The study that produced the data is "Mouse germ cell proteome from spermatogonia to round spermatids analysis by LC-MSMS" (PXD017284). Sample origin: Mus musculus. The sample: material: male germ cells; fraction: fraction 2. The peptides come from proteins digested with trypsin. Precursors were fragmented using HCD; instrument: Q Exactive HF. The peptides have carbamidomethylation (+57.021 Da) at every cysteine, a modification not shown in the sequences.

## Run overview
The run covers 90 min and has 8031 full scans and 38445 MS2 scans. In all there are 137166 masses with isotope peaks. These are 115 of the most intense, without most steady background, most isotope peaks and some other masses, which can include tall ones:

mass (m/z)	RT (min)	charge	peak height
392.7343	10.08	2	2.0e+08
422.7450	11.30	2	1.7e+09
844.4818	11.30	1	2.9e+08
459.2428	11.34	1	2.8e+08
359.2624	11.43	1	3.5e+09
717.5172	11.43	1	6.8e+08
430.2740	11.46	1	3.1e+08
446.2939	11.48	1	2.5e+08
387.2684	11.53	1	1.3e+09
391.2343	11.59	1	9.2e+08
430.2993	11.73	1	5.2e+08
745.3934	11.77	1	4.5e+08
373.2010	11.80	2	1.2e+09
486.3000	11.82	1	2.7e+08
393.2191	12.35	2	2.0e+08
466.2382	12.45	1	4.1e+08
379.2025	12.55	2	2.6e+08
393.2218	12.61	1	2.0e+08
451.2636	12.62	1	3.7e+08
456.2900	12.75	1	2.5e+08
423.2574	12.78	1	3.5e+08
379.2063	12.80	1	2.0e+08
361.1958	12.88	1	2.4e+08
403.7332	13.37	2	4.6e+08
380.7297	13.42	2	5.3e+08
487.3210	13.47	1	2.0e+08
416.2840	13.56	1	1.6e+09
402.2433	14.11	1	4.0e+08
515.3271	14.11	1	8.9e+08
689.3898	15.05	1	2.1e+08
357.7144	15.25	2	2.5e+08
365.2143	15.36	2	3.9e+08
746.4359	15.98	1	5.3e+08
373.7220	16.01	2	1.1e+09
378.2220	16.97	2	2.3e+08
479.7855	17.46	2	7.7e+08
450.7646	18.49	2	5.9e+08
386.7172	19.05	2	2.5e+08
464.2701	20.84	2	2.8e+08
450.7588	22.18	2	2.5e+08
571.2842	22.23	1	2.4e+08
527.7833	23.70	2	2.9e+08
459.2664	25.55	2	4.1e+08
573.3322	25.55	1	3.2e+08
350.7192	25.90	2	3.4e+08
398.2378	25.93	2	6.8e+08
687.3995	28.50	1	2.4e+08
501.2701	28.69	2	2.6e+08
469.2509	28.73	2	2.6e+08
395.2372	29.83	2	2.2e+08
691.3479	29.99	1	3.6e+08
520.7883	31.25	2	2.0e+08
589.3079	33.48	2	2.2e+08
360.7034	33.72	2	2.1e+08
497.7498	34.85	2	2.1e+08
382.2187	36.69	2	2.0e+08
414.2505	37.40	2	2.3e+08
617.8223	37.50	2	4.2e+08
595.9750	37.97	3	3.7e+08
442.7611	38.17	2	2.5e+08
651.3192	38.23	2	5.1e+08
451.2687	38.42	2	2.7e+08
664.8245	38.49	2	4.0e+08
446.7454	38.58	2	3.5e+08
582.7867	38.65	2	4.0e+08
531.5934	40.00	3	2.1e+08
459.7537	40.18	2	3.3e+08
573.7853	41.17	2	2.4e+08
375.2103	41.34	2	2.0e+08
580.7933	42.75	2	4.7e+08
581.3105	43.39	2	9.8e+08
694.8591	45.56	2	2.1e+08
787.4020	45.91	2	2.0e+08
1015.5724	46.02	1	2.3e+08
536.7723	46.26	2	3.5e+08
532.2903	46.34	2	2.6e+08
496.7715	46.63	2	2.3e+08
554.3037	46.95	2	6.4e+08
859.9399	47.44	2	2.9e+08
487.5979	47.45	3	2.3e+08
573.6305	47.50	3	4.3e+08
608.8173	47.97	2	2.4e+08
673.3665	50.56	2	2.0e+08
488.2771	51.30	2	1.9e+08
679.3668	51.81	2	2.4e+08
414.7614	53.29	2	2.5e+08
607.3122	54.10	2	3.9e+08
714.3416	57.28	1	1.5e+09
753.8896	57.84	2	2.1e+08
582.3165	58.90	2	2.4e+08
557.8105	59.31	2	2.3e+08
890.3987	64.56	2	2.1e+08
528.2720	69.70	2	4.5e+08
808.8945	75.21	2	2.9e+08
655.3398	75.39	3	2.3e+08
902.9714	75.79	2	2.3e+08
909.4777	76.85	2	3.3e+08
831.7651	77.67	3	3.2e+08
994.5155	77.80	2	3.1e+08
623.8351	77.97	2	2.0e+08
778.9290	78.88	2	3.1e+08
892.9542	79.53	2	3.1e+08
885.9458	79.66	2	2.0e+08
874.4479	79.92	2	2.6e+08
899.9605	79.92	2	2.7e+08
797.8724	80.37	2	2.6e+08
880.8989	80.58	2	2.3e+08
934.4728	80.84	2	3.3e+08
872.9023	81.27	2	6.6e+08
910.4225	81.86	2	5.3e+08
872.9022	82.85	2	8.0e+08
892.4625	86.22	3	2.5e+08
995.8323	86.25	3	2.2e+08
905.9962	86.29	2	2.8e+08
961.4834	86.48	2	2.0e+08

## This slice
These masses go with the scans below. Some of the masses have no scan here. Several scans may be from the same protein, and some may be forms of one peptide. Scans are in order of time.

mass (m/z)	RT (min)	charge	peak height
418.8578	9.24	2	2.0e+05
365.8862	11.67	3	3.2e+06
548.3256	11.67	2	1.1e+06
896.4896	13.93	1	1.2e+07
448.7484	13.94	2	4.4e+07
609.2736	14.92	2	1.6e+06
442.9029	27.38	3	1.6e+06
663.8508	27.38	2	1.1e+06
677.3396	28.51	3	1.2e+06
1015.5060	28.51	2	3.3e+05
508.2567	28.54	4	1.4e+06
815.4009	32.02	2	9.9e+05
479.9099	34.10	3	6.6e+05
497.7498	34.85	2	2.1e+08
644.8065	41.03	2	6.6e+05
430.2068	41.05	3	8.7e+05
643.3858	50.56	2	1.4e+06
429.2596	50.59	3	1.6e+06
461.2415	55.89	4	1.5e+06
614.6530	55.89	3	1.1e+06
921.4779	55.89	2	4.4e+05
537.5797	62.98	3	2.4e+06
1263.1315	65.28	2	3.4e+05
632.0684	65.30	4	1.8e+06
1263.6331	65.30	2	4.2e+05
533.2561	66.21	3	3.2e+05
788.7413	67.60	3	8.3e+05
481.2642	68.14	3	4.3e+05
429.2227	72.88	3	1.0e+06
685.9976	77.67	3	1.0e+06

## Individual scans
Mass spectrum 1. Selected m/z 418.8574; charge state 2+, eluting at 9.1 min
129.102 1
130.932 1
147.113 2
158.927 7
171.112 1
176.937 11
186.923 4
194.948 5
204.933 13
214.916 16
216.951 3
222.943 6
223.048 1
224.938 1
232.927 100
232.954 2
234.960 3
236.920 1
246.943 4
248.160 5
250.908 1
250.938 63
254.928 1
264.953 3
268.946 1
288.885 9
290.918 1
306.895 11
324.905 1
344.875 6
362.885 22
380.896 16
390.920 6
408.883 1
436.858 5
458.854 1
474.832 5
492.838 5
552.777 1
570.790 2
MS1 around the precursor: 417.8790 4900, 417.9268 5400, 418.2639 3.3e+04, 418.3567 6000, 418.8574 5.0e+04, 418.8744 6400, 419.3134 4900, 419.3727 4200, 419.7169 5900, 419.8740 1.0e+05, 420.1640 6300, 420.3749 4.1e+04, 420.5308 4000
Top candidate: not identified

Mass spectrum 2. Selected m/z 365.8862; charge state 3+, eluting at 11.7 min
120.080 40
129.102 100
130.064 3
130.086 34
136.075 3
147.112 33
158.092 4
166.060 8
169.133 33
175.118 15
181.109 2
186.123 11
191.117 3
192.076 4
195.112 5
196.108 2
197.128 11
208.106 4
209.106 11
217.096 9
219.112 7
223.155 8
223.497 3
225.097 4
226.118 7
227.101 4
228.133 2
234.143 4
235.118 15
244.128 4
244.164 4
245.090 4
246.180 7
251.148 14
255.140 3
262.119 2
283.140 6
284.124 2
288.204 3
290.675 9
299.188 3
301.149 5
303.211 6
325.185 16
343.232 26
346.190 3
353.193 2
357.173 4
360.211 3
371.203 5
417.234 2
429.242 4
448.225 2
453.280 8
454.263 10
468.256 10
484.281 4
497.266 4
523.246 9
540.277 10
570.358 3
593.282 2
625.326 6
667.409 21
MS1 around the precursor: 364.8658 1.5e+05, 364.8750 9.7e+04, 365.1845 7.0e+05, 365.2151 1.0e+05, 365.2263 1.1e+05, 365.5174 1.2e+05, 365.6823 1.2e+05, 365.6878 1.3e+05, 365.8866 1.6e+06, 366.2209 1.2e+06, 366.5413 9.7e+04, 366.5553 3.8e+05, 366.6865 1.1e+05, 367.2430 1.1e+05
Top candidate: KDGKPVQPVK - 99%
Source protein: Zinc finger matrin-type protein 2 (Zmat2, Q9CPW7)
Explained peaks: 129.10 y1-H2O | 130.09 y1-NH3 | 147.11 y1 | 226.12 b2-H2O | 227.10 b2-NH3 | 244.13 b2 | 246.18 y2 | 255.14 b5-NH3++ | 283.14 b3-H2O | 284.12 b3-NH3 | 301.15 b3 | 325.19 internal PVQ | 343.23 y3 | 360.21 precursor-NH3+++ | 429.24 b4 | 453.28 y4-H2O | 454.26 y4-NH3 | 484.28 y9++ | 570.36 y5 | 667.41 y6

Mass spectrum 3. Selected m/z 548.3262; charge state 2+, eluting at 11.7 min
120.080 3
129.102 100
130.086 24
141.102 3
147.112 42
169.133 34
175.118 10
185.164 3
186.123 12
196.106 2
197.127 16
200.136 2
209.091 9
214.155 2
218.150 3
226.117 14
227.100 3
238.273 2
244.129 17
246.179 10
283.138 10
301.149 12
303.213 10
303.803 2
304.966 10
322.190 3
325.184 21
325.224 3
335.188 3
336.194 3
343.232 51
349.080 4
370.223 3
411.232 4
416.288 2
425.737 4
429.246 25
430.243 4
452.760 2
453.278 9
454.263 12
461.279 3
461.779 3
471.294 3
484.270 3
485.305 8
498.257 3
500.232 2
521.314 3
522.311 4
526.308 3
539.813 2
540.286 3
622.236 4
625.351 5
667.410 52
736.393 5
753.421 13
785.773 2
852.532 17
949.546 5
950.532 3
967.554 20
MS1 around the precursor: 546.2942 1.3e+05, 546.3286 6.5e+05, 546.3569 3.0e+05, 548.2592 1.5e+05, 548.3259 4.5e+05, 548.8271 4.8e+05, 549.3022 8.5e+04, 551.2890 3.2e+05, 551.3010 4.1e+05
Same neutral mass as scan 2, at another charge and at about the same time. The peaks in common include that scan's b2, b3, b4, y1, y2, y3 and y6.
Top candidate: KDGKPVQPVK - 99%
Source protein: Zinc finger matrin-type protein 2 (Zmat2, Q9CPW7)
Explained peaks: 129.10 y1-H2O | 130.09 y1-NH3 | 147.11 y1 | 169.13 internal PV-CO | 186.12 internal GK | 197.13 internal PV | 226.12 b2-H2O | 227.10 b2-NH3 | 244.13 b2 | 246.18 y2 | 283.14 b3-H2O | 301.15 b3 | 325.18 internal PVQ | 325.22 y3-H2O | 343.23 y3 | 411.23 b4-H2O | 425.74 b8++ | 429.25 b4 | 453.28 y4-H2O | 454.26 y4-NH3 | 471.29 y4 | 539.81 precursor-NH3++ | 667.41 y6 | 736.39 b7-NH3 | 753.42 b7 | 852.53 y8 | 949.55 b9 | 950.53 y9-NH3 | 967.55 y9

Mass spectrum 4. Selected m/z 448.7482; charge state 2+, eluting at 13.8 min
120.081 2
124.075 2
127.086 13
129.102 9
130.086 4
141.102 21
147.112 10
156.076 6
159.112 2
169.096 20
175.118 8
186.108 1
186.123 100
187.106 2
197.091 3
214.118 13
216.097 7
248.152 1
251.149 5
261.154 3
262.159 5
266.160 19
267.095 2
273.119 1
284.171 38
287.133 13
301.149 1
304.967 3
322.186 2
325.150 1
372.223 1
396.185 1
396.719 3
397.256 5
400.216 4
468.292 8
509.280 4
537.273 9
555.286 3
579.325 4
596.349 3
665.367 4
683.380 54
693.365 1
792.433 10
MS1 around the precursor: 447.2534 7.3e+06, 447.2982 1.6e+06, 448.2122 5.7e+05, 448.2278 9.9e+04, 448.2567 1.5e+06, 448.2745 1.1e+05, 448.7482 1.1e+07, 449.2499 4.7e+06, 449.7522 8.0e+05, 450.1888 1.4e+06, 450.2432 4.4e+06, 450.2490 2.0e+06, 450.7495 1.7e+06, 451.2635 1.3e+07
Top candidate: NVSQAIHK - 99%
Source protein: DNA polymerase beta (Polb, Q8K409)
Explained peaks: 129.10 y1-H2O | 130.09 y1-NH3 | 147.11 y1 | 159.11 internal VS-CO | 169.10 internal VS-H2O | 186.12 a2 | 187.11 internal VS | 197.09 b2-NH3 | 214.12 b2 | 216.10 internal SQ | 251.15 internal IH | 266.16 y2-H2O | 284.17 y2 | 287.13 internal SQA | 301.15 b3 | 322.19 internal AIH | 397.26 y3 | 400.22 internal SQAI | 468.29 y4 | 579.33 y5-NH3 | 596.35 y5 | 665.37 y6-H2O | 683.38 y6

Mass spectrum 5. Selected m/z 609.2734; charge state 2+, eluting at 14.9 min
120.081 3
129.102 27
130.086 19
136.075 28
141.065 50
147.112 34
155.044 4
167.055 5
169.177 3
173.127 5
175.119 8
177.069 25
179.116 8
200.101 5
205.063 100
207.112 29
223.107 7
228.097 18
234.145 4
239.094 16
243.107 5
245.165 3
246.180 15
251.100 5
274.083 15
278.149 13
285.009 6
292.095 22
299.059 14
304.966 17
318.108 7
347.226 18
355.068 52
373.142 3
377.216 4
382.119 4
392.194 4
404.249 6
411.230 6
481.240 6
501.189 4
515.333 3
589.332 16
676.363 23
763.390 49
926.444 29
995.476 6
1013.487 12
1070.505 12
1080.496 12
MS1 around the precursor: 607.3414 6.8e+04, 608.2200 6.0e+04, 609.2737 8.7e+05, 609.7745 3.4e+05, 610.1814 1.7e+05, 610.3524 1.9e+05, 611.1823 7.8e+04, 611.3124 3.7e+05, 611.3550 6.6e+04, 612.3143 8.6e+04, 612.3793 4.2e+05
Top candidate: M[Oxidation]GSYSSNQTVK - 99%
Source protein: Protein RRP5 homolog (Pdcd11, Q6NS46)
Explained peaks: 129.10 y1-H2O | 130.09 y1-NH3 | 136.08 Y immonium | 141.07 b2-CH4SO | 147.11 y1 | 177.07 a2 | 205.06 b2 | 223.11 internal SY-CO | 228.10 b3-CH4SO | 243.11 internal NQ | 246.18 y2 | 251.10 internal SY | 274.08 b3-H2O | 292.10 b3 | 347.23 y3 | 589.33 y5 | 676.36 y6 | 763.39 y7 | 926.44 y8 | 995.48 y9-H2O | 1013.49 y9 | 1070.51 y10

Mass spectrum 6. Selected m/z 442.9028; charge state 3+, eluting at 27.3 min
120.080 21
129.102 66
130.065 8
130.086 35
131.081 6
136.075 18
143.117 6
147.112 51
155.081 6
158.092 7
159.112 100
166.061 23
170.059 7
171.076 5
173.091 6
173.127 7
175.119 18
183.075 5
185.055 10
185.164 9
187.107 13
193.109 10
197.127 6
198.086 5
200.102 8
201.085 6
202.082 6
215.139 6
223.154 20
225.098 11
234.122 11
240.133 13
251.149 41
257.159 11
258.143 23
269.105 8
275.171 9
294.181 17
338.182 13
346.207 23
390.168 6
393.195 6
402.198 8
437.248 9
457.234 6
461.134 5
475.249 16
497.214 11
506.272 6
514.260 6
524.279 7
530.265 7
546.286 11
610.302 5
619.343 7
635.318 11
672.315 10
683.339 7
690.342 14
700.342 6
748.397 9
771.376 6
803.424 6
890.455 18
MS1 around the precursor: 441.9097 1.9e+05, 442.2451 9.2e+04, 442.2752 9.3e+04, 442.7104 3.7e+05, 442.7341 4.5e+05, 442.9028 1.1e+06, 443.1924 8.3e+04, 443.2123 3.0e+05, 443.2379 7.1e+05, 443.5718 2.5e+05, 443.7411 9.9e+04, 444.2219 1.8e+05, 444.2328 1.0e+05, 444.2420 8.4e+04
Top candidate: SVIHSLGSAEAQK - 99%
Source protein: Paternally-expressed gene 3 protein (Peg3, Q3URU2)
Explained peaks: 129.10 y1-H2O | 130.09 y1-NH3 | 147.11 y1 | 159.11 a2 | 173.09 internal AE-CO | 183.08 internal AE-H2O | 187.11 b2 | 200.10 internal AQ | 201.09 internal AE | 223.15 internal IH-CO | 225.10 internal HS | 251.15 internal IH | 257.16 y2-H2O | 258.14 y2-NH3 | 275.17 y2 | 338.18 internal IHS | 346.21 y3 | 437.25 b4 | 457.23 y4-H2O | 475.25 y4 | 506.27 b5-H2O | 514.26 y10++ | 524.28 b5 | 546.29 y5 | 690.34 y7 | 803.42 y8 | 890.46 y9

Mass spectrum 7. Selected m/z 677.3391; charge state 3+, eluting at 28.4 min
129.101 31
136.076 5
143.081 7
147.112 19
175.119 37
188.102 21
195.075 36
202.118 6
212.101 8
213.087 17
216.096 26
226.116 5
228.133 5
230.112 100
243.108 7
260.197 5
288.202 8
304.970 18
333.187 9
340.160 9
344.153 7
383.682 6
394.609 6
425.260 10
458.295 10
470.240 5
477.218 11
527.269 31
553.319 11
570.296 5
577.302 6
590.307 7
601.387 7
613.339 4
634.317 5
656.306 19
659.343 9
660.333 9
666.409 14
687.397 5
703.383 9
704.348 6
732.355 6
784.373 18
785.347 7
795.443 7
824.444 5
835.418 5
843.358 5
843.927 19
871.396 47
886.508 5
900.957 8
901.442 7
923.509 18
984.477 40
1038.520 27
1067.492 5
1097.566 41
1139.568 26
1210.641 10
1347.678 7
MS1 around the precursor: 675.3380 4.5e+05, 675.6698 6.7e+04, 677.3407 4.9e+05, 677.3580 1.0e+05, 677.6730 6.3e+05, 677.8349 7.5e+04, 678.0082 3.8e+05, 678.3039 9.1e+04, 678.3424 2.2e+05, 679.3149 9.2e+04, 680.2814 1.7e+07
Top candidate: TQNPQNHLLLSQEGHSAR - 99%
Source protein: A-kinase anchor protein 10, mitochondrial (Akap10, O88845)
Explained peaks: 175.12 y1 | 188.10 internal SQ-CO | 202.12 a2 | 212.10 b2-H2O | 213.09 b2-NH3 | 216.10 internal SQ | 226.12 internal PQ | 230.11 b2 | 243.11 internal QN | 333.19 y3 | 340.16 internal QNP | 344.15 b3 | 383.68 y7-H2O++ | 470.24 y4 | 477.22 internal PQNH | 527.27 y5 | 656.31 y6 | 703.38 internal PQNHLL | 784.37 y7 | 835.42 y15-NH3++ | 843.93 y15++ | 871.40 y8 | 900.96 y16++ | 984.48 y9 | 1097.57 y10 | 1210.64 y11 | 1347.68 y12

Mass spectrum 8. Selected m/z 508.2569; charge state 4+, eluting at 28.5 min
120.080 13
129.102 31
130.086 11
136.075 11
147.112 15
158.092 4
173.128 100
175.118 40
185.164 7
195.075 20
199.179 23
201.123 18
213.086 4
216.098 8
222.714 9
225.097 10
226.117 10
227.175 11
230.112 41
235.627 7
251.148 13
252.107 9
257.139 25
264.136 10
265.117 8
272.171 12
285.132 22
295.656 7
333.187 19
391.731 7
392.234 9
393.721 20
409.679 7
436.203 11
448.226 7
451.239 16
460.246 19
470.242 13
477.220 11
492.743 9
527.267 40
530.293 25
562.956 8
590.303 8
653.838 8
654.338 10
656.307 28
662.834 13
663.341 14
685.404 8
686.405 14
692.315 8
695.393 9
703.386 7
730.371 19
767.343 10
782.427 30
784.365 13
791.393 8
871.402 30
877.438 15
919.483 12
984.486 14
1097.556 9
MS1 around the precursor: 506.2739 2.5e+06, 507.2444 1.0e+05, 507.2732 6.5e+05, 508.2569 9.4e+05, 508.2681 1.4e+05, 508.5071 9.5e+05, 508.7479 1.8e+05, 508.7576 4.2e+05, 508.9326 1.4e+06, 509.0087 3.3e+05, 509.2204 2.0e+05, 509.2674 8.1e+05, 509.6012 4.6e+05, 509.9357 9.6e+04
Same neutral mass as scan 7, at another charge and at about the same time. Shared peaks include scan 7's y3, y4, y5, y6, y7, y8, y9 and y10.
Top candidate: TQNPQNHLLLSQEGHSAR - 99%
Source protein: A-kinase anchor protein 10, mitochondrial (Akap10, O88845)
Explained peaks: 158.09 y1-NH3 | 175.12 y1 | 213.09 b2-NH3 | 230.11 b2 | 235.63 y4++ | 264.14 y5++ | 333.19 y3 | 436.20 y8++ | 470.24 y4 | 477.22 internal PQNH | 492.74 y9++ | 527.27 y5 | 562.96 y15+++ | 590.30 internal PQNHL | 656.31 y6 | 703.39 internal PQNHLL | 767.34 y7-NH3 | 784.37 y7 | 871.40 y8 | 984.49 y9 | 1097.56 y10

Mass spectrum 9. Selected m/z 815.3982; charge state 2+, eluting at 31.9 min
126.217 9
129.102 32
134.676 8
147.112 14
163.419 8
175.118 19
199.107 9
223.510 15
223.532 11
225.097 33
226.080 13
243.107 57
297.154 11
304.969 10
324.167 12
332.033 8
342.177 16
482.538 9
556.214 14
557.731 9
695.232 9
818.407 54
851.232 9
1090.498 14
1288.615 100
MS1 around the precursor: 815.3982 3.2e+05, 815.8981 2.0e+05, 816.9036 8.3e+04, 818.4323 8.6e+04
Top candidate: QNVPTGGSAPSPQAYR - 90%
Source protein: Protein PRRC2B (Prrc2b, Q7TPM1)
Explained peaks: 175.12 y1 | 199.11 internal PT | 225.10 b2-H2O | 226.08 b2-NH3 | 243.11 b2 | 297.15 internal PQA | 324.17 b3-H2O | 342.18 b3 | 818.41 y7 | 1288.62 y13

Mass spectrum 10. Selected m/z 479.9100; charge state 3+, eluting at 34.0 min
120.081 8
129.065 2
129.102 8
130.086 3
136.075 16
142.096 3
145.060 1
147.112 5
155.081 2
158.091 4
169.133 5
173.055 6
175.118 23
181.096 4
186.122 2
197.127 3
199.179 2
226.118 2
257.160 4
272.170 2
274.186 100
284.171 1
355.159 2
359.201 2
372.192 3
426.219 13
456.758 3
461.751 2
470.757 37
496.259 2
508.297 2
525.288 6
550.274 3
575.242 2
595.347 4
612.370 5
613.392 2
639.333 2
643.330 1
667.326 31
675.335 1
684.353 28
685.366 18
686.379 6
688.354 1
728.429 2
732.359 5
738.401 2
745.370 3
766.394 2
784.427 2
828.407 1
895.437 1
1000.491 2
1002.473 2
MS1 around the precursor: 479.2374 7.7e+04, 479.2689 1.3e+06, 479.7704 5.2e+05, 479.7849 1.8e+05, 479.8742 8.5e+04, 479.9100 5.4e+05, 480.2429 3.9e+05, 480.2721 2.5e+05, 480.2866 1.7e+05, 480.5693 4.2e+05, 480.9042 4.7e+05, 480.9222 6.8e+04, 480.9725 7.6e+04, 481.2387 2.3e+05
Top candidate: QPLPGAEGYVGGHR - 99%
Source protein: Testis-expressed protein 2 (Tex2, Q6ZPJ0)
Explained peaks: 136.08 Y immonium | 158.09 y1-NH3 | 175.12 y1 | 226.12 b2 | 355.16 internal PGAE | 426.22 y4 | 525.29 y5 | 575.24 internal PGAEGY | 688.35 y6 | 732.36 b8-H2O | 745.37 y7 | 895.44 b9-H2O | 1002.47 y10
Likely co-fragmented peptide: DGAPVATNAFHSPR, charge 3, m/z 480.57; its peaks: 173.06 b2 | 272.17 y2 | 359.20 y3 | 496.26 y4 | 643.33 y5 | 828.41 y7 | 1000.49 y9

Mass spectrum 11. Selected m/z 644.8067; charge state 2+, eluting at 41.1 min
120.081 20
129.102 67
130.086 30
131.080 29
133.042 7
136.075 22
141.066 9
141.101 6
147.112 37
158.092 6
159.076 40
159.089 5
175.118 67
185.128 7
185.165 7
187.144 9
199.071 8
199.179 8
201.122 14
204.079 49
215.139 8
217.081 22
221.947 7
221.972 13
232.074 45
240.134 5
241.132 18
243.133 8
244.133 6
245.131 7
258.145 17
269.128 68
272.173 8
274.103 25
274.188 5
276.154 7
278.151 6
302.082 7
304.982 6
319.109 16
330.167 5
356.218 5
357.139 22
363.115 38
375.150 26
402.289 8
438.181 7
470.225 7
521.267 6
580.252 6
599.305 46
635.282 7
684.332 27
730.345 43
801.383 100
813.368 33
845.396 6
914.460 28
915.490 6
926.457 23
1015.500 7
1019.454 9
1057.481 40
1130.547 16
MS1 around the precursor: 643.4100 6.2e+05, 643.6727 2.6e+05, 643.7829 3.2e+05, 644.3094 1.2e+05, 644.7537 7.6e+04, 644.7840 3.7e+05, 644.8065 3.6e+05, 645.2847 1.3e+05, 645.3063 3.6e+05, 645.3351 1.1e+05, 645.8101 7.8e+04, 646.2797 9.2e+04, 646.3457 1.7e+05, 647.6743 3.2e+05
Top candidate: SADTLAMGMHVR - 99%
Source protein: Protein PRRC2B (Prrc2b, Q7TPM1)
Explained peaks: 131.08 a2 | 141.07 b2-H2O | 158.09 y1-NH3 | 159.08 b2 | 175.12 y1 | 274.10 b3 | 274.19 y2 | 330.17 internal DTL | 357.14 b4-H2O | 375.15 b4 | 470.23 b5-H2O | 599.31 y5 | 730.35 y6 | 801.38 y7 | 914.46 y8 | 1015.50 y9 | 1130.55 y10
Likely co-fragmented peptide: CAMLEYTTGSR, charge 2, m/z 644.78; its peaks: 232.07 b2 | 363.12 b3 | 521.27 y5 | 684.33 y6 | 813.37 y7 | 926.46 y8

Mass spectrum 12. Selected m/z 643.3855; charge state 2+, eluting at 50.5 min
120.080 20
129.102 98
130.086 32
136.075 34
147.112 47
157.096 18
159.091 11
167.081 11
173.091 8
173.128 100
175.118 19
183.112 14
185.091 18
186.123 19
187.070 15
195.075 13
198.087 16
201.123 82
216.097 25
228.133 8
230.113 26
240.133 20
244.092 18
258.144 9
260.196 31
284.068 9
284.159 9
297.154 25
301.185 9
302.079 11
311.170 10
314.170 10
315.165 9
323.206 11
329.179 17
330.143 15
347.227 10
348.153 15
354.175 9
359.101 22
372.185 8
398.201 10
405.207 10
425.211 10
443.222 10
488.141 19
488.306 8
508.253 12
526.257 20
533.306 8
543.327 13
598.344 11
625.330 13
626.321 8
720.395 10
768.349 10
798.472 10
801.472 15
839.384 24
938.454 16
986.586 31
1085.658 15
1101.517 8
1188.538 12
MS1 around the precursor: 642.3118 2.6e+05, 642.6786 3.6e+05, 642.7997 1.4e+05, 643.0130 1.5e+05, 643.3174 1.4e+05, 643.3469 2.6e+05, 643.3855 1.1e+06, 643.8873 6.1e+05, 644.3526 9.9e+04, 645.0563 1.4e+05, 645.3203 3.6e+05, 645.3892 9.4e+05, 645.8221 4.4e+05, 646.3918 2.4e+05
Top candidate: SLVGKDVVVELK - 99%
Source protein: U6 snRNA-associated Sm-like protein LSm2 (Lsm2, O35900)
Explained peaks: 129.10 y1-H2O | 130.09 y1-NH3 | 147.11 y1 | 173.13 a2 | 183.11 b2-H2O | 201.12 b2 | 260.20 y2 | 314.17 internal DVV | 488.31 y4 | 543.33 y10++ | 798.47 b8 | 801.47 y7 | 986.59 y9 | 1085.66 y10

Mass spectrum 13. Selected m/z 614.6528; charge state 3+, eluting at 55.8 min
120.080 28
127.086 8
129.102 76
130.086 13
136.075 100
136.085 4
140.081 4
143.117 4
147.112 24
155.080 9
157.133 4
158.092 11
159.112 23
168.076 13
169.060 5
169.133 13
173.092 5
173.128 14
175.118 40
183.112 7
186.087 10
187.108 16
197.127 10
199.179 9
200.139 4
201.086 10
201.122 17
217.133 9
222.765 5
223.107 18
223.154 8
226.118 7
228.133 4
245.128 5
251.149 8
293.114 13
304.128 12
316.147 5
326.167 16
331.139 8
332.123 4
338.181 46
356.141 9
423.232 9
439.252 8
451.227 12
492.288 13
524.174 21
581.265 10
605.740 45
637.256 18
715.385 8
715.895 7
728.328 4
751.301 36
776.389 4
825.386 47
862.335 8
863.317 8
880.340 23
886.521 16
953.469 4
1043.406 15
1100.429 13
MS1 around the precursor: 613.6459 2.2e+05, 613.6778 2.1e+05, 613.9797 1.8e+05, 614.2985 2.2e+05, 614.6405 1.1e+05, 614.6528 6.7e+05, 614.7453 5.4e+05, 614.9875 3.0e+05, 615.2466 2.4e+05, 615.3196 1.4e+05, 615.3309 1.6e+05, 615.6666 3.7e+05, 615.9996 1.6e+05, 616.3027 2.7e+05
Top candidate: AELHPVELKPFQDYR - 99%
Source protein: Protein PRRC2A (Prrc2a, Q7TSC1)
Explained peaks: 120.08 F immonium | 136.08 Y immonium | 158.09 y1-NH3 | 173.09 a2 | 175.12 y1 | 201.09 b2 | 226.12 b4++ | 326.17 internal PVE | 338.18 y2 | 423.23 a4 | 439.25 internal PVEL | 451.23 b4 | 581.27 y4 | 728.33 y5 | 776.39 b7 | 825.39 y6

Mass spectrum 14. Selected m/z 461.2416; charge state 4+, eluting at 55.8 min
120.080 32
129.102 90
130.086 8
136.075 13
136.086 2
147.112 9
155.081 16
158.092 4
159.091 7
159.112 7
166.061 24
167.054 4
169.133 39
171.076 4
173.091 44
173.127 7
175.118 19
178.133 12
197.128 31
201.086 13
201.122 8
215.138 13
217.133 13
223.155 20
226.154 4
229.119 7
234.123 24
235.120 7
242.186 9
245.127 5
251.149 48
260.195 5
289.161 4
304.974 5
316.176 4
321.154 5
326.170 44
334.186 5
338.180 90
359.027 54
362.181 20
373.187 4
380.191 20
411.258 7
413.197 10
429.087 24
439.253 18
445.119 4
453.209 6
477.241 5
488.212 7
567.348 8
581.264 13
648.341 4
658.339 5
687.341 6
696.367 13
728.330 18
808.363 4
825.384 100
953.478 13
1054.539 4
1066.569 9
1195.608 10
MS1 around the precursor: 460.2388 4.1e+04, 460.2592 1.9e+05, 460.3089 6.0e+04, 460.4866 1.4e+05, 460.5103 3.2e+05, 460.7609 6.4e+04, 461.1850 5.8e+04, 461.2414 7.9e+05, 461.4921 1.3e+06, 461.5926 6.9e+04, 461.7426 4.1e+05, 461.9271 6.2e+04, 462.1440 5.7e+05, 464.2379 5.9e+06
The same neutral mass as scan 13, in a different charge state and at about the same time. Recurring here: that scan's b2, y1, y2, y4, y5 and y6.
Top candidate: AELHPVELKPFQDYR - 99%
Source protein: Protein PRRC2A (Prrc2a, Q7TSC1)
Explained peaks: 120.08 F immonium | 136.08 Y immonium | 158.09 y1-NH3 | 173.09 a2 | 175.12 y1 | 201.09 b2 | 321.15 y2-NH3 | 326.17 internal PVE | 334.19 internal HPV | 338.18 y2 | 362.18 internal ELH-H2O | 373.19 internal PFQ | 380.19 internal ELH | 413.20 y6++ | 439.25 internal PVEL | 453.21 y3 | 477.24 y7++ | 488.21 internal PFQD | 567.35 internal PVELK | 581.26 y4 | 696.37 y11++ | 728.33 y5 | 808.36 y6-NH3 | 825.38 y6 | 953.48 y7 | 1066.57 y8 | 1195.61 y9

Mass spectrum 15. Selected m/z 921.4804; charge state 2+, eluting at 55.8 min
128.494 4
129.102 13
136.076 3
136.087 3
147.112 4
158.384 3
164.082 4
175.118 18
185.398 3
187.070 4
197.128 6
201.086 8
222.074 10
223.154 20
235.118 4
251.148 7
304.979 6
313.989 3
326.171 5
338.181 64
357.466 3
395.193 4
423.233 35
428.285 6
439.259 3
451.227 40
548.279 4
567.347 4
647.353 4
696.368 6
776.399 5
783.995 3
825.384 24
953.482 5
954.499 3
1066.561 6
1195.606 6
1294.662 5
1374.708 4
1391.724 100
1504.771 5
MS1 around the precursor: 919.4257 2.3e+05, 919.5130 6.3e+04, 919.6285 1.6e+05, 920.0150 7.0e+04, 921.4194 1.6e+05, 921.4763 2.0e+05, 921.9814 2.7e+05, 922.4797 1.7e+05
Same neutral mass as scan 14, in a different charge state and at about the same time. Recurring here: that scan's b2, y1, y2, y6, y7, y8, y9 and y11++.
Top candidate: AELHPVELKPFQDYR - 90%
Source protein: Protein PRRC2A (Prrc2a, Q7TSC1)
Explained peaks: 136.08 Y immonium | 175.12 y1 | 197.13 internal PV | 201.09 b2 | 223.15 internal LH-CO | 235.12 internal HP | 251.15 internal LH | 326.17 internal PVE | 338.18 y2 | 423.23 a4 | 451.23 b4 | 548.28 b5 | 567.35 internal PVELK | 647.35 b6 | 696.37 y11++ | 776.40 b7 | 825.38 y6 | 953.48 y7 | 1066.56 y8 | 1195.61 y9 | 1294.66 y10 | 1374.71 y11-NH3 | 1391.72 y11 | 1504.77 b13

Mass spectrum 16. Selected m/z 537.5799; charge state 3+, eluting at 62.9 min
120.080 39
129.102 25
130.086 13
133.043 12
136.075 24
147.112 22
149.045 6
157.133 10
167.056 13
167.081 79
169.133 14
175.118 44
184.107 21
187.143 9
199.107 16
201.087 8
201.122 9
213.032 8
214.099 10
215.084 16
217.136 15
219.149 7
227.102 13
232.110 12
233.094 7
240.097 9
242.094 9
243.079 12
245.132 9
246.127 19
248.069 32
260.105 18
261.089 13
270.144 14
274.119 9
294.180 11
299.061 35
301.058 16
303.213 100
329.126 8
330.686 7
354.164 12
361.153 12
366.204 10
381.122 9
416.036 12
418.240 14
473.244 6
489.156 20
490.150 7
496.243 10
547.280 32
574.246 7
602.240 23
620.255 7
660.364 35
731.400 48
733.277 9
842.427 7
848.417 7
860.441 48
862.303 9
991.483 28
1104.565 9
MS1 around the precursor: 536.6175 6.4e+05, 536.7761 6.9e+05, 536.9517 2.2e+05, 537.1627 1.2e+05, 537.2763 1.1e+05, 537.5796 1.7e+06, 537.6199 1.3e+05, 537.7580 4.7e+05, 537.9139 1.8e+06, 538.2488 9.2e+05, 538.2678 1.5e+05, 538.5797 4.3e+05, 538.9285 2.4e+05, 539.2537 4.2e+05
Top candidate: QMSCLMEALEDKR - 99%
Source protein: Golgi apparatus protein 1 (Glg1, Q61543)
Explained peaks: 133.04 C(cam) immonium | 175.12 y1 | 201.09 internal EA | 217.14 internal LM-CO | 232.11 a2 | 233.09 internal ME-CO | 242.09 b2-H2O | 243.08 b2-NH3 | 245.13 internal LM | 246.13 internal CL-CO | 248.07 internal SC | 260.11 b2 | 261.09 internal ME | 274.12 internal CL | 303.21 y2 | 329.13 b3-H2O | 330.69 y5++ | 361.15 internal SCL | 366.20 y6++ | 418.24 y3 | 489.16 b4-H2O | 496.24 y8++ | 547.28 y4 | 602.24 b5-H2O | 620.26 b5 | 660.36 y5 | 731.40 y6 | 733.28 b6-H2O | 842.43 y7-H2O | 860.44 y7 | 991.48 y8 | 1104.57 y9

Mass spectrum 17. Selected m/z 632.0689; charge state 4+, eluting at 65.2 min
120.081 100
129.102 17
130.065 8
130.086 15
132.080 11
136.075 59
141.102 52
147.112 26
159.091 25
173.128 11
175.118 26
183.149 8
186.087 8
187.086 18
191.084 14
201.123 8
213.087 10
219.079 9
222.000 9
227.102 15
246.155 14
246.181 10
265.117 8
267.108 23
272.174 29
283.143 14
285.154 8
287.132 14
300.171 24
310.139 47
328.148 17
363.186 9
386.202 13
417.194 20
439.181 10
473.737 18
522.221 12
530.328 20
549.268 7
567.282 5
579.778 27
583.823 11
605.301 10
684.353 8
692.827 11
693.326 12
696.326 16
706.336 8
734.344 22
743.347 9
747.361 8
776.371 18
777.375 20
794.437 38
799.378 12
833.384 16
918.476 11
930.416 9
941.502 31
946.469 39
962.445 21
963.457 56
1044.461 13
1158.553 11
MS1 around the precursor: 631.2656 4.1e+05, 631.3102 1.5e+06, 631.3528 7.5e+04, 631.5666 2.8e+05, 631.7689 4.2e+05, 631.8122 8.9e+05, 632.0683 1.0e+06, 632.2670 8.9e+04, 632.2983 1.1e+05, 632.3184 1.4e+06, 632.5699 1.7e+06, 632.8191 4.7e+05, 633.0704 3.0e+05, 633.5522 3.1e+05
Top candidate: HELSTQHIPDPETVFYTGQVVK - 99%
Source protein: Protein RRP5 homolog (Pdcd11, Q6NS46)
Explained peaks: 120.08 F immonium | 129.10 y1-H2O | 130.09 y1-NH3 | 136.08 Y immonium | 147.11 y1 | 173.13 y3++ | 186.09 internal GQ | 201.12 internal LS | 213.09 internal PD | 227.10 internal PE | 246.18 y2 | 265.12 internal YT | 267.11 b2 | 285.15 internal GQV | 287.13 internal TGQ | 310.14 internal PDP | 328.15 internal PET | 386.20 internal TGQV | 417.19 b7++ | 439.18 internal PDPE | 473.74 b8++ | 530.33 y5 | 579.78 b10++ | 684.35 y12++ | 692.83 b12++ | 693.33 b12++ isotope | 696.33 b6 | 734.34 b13-H2O++ | 743.35 b13++ | 794.44 y7 | 833.38 b7 | 918.48 a8 | 941.50 y8 | 946.47 b8 | 1158.55 b10

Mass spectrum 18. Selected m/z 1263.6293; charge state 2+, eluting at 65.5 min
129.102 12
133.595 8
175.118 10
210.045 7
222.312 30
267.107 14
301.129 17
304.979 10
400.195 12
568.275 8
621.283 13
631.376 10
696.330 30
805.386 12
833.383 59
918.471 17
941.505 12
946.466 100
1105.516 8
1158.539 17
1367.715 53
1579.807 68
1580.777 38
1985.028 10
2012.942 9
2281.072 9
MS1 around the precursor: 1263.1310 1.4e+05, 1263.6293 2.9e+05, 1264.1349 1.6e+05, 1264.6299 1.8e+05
Top candidate: HELSTQHIPDPETVFYTGQVVK as its M+1 isotope - 90%
Source protein: Protein RRP5 homolog (Pdcd11, Q6NS46)
Explained peaks: 129.10 y1-H2O | 267.11 b2 | 568.28 b5 | 631.38 y6 | 696.33 b6 | 805.39 a7 | 833.38 b7 | 918.47 a8 | 941.51 y8 | 946.47 b8 | 1158.54 b10 | 1367.72 y12 | 1579.81 y14

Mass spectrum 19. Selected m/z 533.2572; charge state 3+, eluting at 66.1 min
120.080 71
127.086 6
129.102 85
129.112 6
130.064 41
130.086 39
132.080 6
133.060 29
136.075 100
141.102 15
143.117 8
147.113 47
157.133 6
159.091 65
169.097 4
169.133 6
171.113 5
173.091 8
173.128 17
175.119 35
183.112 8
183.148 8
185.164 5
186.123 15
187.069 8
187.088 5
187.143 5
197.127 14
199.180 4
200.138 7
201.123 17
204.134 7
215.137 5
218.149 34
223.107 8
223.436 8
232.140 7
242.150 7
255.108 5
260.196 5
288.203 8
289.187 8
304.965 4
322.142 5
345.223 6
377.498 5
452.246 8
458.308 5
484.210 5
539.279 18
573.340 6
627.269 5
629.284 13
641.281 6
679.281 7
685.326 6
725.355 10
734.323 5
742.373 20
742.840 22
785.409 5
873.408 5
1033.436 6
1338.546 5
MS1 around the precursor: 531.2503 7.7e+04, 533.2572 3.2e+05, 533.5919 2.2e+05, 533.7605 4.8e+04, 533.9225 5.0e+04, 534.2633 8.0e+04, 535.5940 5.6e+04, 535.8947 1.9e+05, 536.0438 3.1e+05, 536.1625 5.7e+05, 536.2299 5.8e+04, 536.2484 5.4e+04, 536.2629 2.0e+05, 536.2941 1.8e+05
Top candidate: LN[Deamidated]DRIEMWSYAAK - 98%
Source protein: Golgi apparatus protein 1 (Glg1, Q61543)
Explained peaks: 129.10 y1-H2O | 129.11 R immonium | 130.09 y1-NH3 | 136.08 Y immonium | 147.11 y1 | 159.09 W immonium | 200.14 y2-H2O | 201.12 a2 | 218.15 y2 | 289.19 y3 | 452.25 y4 | 484.21 y8-H2O++ | 539.28 y5 | 685.33 y11++ | 725.36 y6 | 734.32 y12-NH3++ | 742.37 b6 | 742.84 y12++ | 873.41 b7

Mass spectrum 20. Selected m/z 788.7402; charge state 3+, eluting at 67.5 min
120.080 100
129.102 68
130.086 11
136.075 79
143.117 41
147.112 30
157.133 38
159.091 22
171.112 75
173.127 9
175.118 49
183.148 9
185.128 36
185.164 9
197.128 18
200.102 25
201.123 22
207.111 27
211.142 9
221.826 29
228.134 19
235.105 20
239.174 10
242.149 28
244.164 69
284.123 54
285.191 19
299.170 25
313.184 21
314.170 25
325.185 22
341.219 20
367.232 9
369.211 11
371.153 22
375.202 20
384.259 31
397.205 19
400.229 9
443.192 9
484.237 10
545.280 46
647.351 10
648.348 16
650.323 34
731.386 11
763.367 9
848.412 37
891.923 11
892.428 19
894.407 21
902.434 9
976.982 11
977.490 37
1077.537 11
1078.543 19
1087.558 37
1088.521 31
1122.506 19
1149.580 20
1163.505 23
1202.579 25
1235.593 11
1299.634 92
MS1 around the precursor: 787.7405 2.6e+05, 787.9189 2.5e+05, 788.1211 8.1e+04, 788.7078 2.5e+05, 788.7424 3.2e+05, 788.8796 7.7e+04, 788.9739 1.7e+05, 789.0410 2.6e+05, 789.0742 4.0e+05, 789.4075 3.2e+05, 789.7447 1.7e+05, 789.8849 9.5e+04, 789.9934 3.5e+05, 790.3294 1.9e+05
Top candidate: VAAGLGLSPADLPN[Deamidated]GKEEVPICR - 98%
Source protein: Zinc finger CCCH domain-containing protein 10 (Zc3h10, Q8R205)
Explained peaks: 143.12 a2 | 171.11 b2 | 175.12 y1 | 200.10 internal AAG | 228.13 internal GLG | 242.15 b3 | 284.12 internal PAD | 299.17 b4 | 313.18 internal AAGL | 314.17 y5-NH3++ | 341.22 internal GLGL | 369.21 internal LSPA | 371.15 internal SPAD | 397.21 internal PADL | 545.28 y4 | 650.32 y11++ | 848.41 y15++ | 891.92 y16++ | 892.43 y16++ isotope | 902.43 y7 | 976.98 y18++ | 1087.56 y9 | 1202.58 y10 | 1299.63 y11

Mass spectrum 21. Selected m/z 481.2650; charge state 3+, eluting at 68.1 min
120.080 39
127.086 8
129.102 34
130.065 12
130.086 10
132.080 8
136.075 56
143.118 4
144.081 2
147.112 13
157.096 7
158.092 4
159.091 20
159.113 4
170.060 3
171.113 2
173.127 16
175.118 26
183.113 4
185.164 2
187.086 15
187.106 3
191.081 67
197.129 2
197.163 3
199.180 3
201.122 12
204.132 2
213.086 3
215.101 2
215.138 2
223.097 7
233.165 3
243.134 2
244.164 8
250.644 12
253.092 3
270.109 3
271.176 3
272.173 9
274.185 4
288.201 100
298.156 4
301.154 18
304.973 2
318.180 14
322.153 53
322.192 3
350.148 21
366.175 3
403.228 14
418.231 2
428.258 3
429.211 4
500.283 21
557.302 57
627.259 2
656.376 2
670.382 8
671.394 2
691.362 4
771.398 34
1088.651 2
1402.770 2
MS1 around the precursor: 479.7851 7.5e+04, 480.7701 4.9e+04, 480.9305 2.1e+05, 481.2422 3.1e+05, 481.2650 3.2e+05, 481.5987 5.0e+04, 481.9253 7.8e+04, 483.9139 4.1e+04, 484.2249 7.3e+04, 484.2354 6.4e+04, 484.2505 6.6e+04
Top candidate: KWLEVDIGPDIR as its M+1 isotope - 99%
Source protein: Protein RRP5 homolog (Pdcd11, Q6NS46)
Explained peaks: 158.09 b2++ | 159.09 W immonium | 175.12 y1 | 250.64 y4++ | 270.11 internal GPD | 271.18 y2-NH3 | 288.20 y2 | 298.16 b2-NH3 | 403.23 y3 | 428.26 b3 | 429.21 internal WLE | 500.28 y4 | 557.30 b4 | 656.38 b5 | 670.38 y6 | 771.40 b6

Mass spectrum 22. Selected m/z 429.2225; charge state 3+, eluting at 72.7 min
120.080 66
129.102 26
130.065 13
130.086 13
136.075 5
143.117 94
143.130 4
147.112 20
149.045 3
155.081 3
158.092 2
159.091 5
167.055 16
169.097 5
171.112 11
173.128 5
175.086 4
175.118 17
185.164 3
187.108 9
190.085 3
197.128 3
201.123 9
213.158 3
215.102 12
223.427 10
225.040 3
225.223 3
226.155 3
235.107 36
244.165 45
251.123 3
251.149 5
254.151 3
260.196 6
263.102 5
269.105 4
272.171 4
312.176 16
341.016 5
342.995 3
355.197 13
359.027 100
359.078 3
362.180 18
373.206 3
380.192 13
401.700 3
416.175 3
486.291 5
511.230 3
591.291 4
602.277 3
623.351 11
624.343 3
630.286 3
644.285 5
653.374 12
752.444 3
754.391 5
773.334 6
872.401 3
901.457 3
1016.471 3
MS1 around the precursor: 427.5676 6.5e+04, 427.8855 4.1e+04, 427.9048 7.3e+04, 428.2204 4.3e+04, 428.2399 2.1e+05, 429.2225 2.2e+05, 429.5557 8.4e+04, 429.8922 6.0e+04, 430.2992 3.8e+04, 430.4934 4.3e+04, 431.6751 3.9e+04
Top candidate: GLVDFMHLEPK - 99%
Source protein: Protein RRP5 homolog (Pdcd11, Q6NS46)
Explained peaks: 120.08 F immonium | 129.10 y1-H2O | 130.09 y1-NH3 | 143.12 a2 | 147.11 y1 | 171.11 b2 | 185.16 internal LV-CO | 187.11 y3++ | 213.16 internal LV | 215.10 internal VD | 226.16 y2-H2O | 235.11 internal DF-CO | 244.17 y2 | 251.15 internal HL | 263.10 internal DF | 269.11 internal MH | 312.18 y5++ | 355.20 y3-H2O | 362.18 internal HLE-H2O | 373.21 y3 | 380.19 internal HLE | 416.18 internal FMH | 486.29 y4 | 511.23 internal MHLE | 623.35 y5 | 754.39 y6 | 901.46 y7 | 1016.47 y8

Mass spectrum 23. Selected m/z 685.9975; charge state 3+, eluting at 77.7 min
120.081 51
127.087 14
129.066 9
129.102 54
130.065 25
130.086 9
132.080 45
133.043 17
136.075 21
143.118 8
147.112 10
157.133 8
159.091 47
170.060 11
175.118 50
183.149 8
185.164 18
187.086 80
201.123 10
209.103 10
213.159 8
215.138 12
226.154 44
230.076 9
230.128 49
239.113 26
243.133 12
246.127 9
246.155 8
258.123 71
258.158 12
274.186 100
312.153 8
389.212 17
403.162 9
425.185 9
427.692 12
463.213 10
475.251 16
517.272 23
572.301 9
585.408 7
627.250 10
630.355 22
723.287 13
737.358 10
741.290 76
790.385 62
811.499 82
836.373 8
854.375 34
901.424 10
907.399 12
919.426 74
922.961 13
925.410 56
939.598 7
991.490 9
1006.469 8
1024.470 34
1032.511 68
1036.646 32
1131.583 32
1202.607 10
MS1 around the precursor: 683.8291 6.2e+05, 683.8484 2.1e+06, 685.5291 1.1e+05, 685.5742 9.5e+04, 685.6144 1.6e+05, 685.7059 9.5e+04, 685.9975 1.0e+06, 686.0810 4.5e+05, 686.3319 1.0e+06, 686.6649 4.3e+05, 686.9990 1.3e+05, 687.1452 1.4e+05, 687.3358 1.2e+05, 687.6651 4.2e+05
Top candidate: HTWSN[Deamidated]NLAVLECLQDVR - 80%; alternatively HTWSNN[Deamidated]LAVLECLQDVR - 15%
The fragments leave the site open.
Source protein: Golgi apparatus protein 1 (Glg1, Q61543)
Explained peaks, assuming the first: 133.04 C(cam) immonium | 159.09 W immonium | 175.12 y1 | 185.16 internal VL-CO | 213.16 internal VL | 215.14 internal LE-CO | 230.08 internal N[Deamidated]N | 239.11 b2 | 243.13 internal LE | 274.19 y2 | 389.21 y3 | 403.16 internal LEC | 427.69 b7++ | 463.21 b8++ | 517.27 y4 | 627.25 b5 | 630.36 y5 | 723.29 b6-H2O | 741.29 b6 | 790.39 y6 | 836.37 b7-H2O | 854.38 b7 | 901.42 y7-H2O | 907.40 b8-H2O | 919.43 y7 | 925.41 b8 | 1006.47 b9-H2O | 1024.47 b9 | 1032.51 y8 | 1131.58 y9 | 1202.61 y10

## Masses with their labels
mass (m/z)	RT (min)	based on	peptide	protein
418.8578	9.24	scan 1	unknown	-
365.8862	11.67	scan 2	KDGKPVQPVK	Zmat2
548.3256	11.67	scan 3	KDGKPVQPVK	Zmat2
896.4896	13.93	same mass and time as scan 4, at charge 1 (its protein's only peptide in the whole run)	NVSQAIHK	Polb (rests on one peptide)
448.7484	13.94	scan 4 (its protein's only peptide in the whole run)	NVSQAIHK	Polb (rests on one peptide)
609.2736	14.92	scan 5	M[Oxidation]GSYSSNQTVK	Pdcd11
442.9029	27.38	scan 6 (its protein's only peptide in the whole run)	SVIHSLGSAEAQK	Peg3 (rests on one peptide)
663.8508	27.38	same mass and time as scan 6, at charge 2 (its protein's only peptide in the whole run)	SVIHSLGSAEAQK	Peg3 (rests on one peptide)
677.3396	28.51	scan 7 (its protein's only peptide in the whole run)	TQNPQNHLLLSQEGHSAR	Akap10 (rests on one peptide)
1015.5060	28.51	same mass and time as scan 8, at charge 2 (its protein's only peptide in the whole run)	TQNPQNHLLLSQEGHSAR	Akap10 (rests on one peptide)
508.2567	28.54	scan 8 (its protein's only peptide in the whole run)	TQNPQNHLLLSQEGHSAR	Akap10 (rests on one peptide)
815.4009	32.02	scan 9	QNVPTGGSAPSPQAYR	Prrc2b
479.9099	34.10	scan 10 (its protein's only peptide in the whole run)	QPLPGAEGYVGGHR	Tex2 (rests on one peptide)
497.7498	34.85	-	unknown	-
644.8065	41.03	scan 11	SADTLAMGMHVR	Prrc2b
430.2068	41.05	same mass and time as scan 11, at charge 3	SADTLAMGMHVR	Prrc2b
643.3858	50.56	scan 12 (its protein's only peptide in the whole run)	SLVGKDVVVELK	Lsm2 (rests on one peptide)
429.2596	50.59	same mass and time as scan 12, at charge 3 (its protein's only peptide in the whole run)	SLVGKDVVVELK	Lsm2 (rests on one peptide)
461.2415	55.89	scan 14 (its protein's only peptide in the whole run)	AELHPVELKPFQDYR	Prrc2a (rests on one peptide)
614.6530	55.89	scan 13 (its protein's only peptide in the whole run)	AELHPVELKPFQDYR	Prrc2a (rests on one peptide)
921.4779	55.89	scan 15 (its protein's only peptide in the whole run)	AELHPVELKPFQDYR	Prrc2a (rests on one peptide)
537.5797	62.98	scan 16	QMSCLMEALEDKR	Glg1
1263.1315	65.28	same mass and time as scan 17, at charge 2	HELSTQHIPDPETVFYTGQVVK	Pdcd11
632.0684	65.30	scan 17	HELSTQHIPDPETVFYTGQVVK	Pdcd11
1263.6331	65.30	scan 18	HELSTQHIPDPETVFYTGQVVK as its M+1 isotope	Pdcd11
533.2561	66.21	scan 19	LN[Deamidated]DRIEMWSYAAK	Glg1
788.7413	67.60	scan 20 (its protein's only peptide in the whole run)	VAAGLGLSPADLPN[Deamidated]GKEEVPICR	Zc3h10 (rests on one peptide)
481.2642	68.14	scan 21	KWLEVDIGPDIR as its M+1 isotope	Pdcd11
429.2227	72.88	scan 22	GLVDFMHLEPK	Pdcd11
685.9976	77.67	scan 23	HTWSN[Deamidated]NLAVLECLQDVR (site uncertain)	Glg1

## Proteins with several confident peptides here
- Scans 5, 17, 18, 21 and 22: 4 peptides of Protein RRP5 homolog (Pdcd11, Q6NS46). These scans cover residues 306-316, 318-328, 572-593 and 1175-1186 of its 1862 residues.
- Scans 9 and 11: 2 peptides of Protein PRRC2B (Prrc2b, Q7TPM1). These scans cover residues 781-792 and 1459-1474 of its 1486 residues.
- Scans 16, 19 and 23: 3 peptides of Golgi apparatus protein 1 (Glg1, Q61543). These scans cover residues 125-141, 1085-1097 and 1108-1120 of its 1175 residues.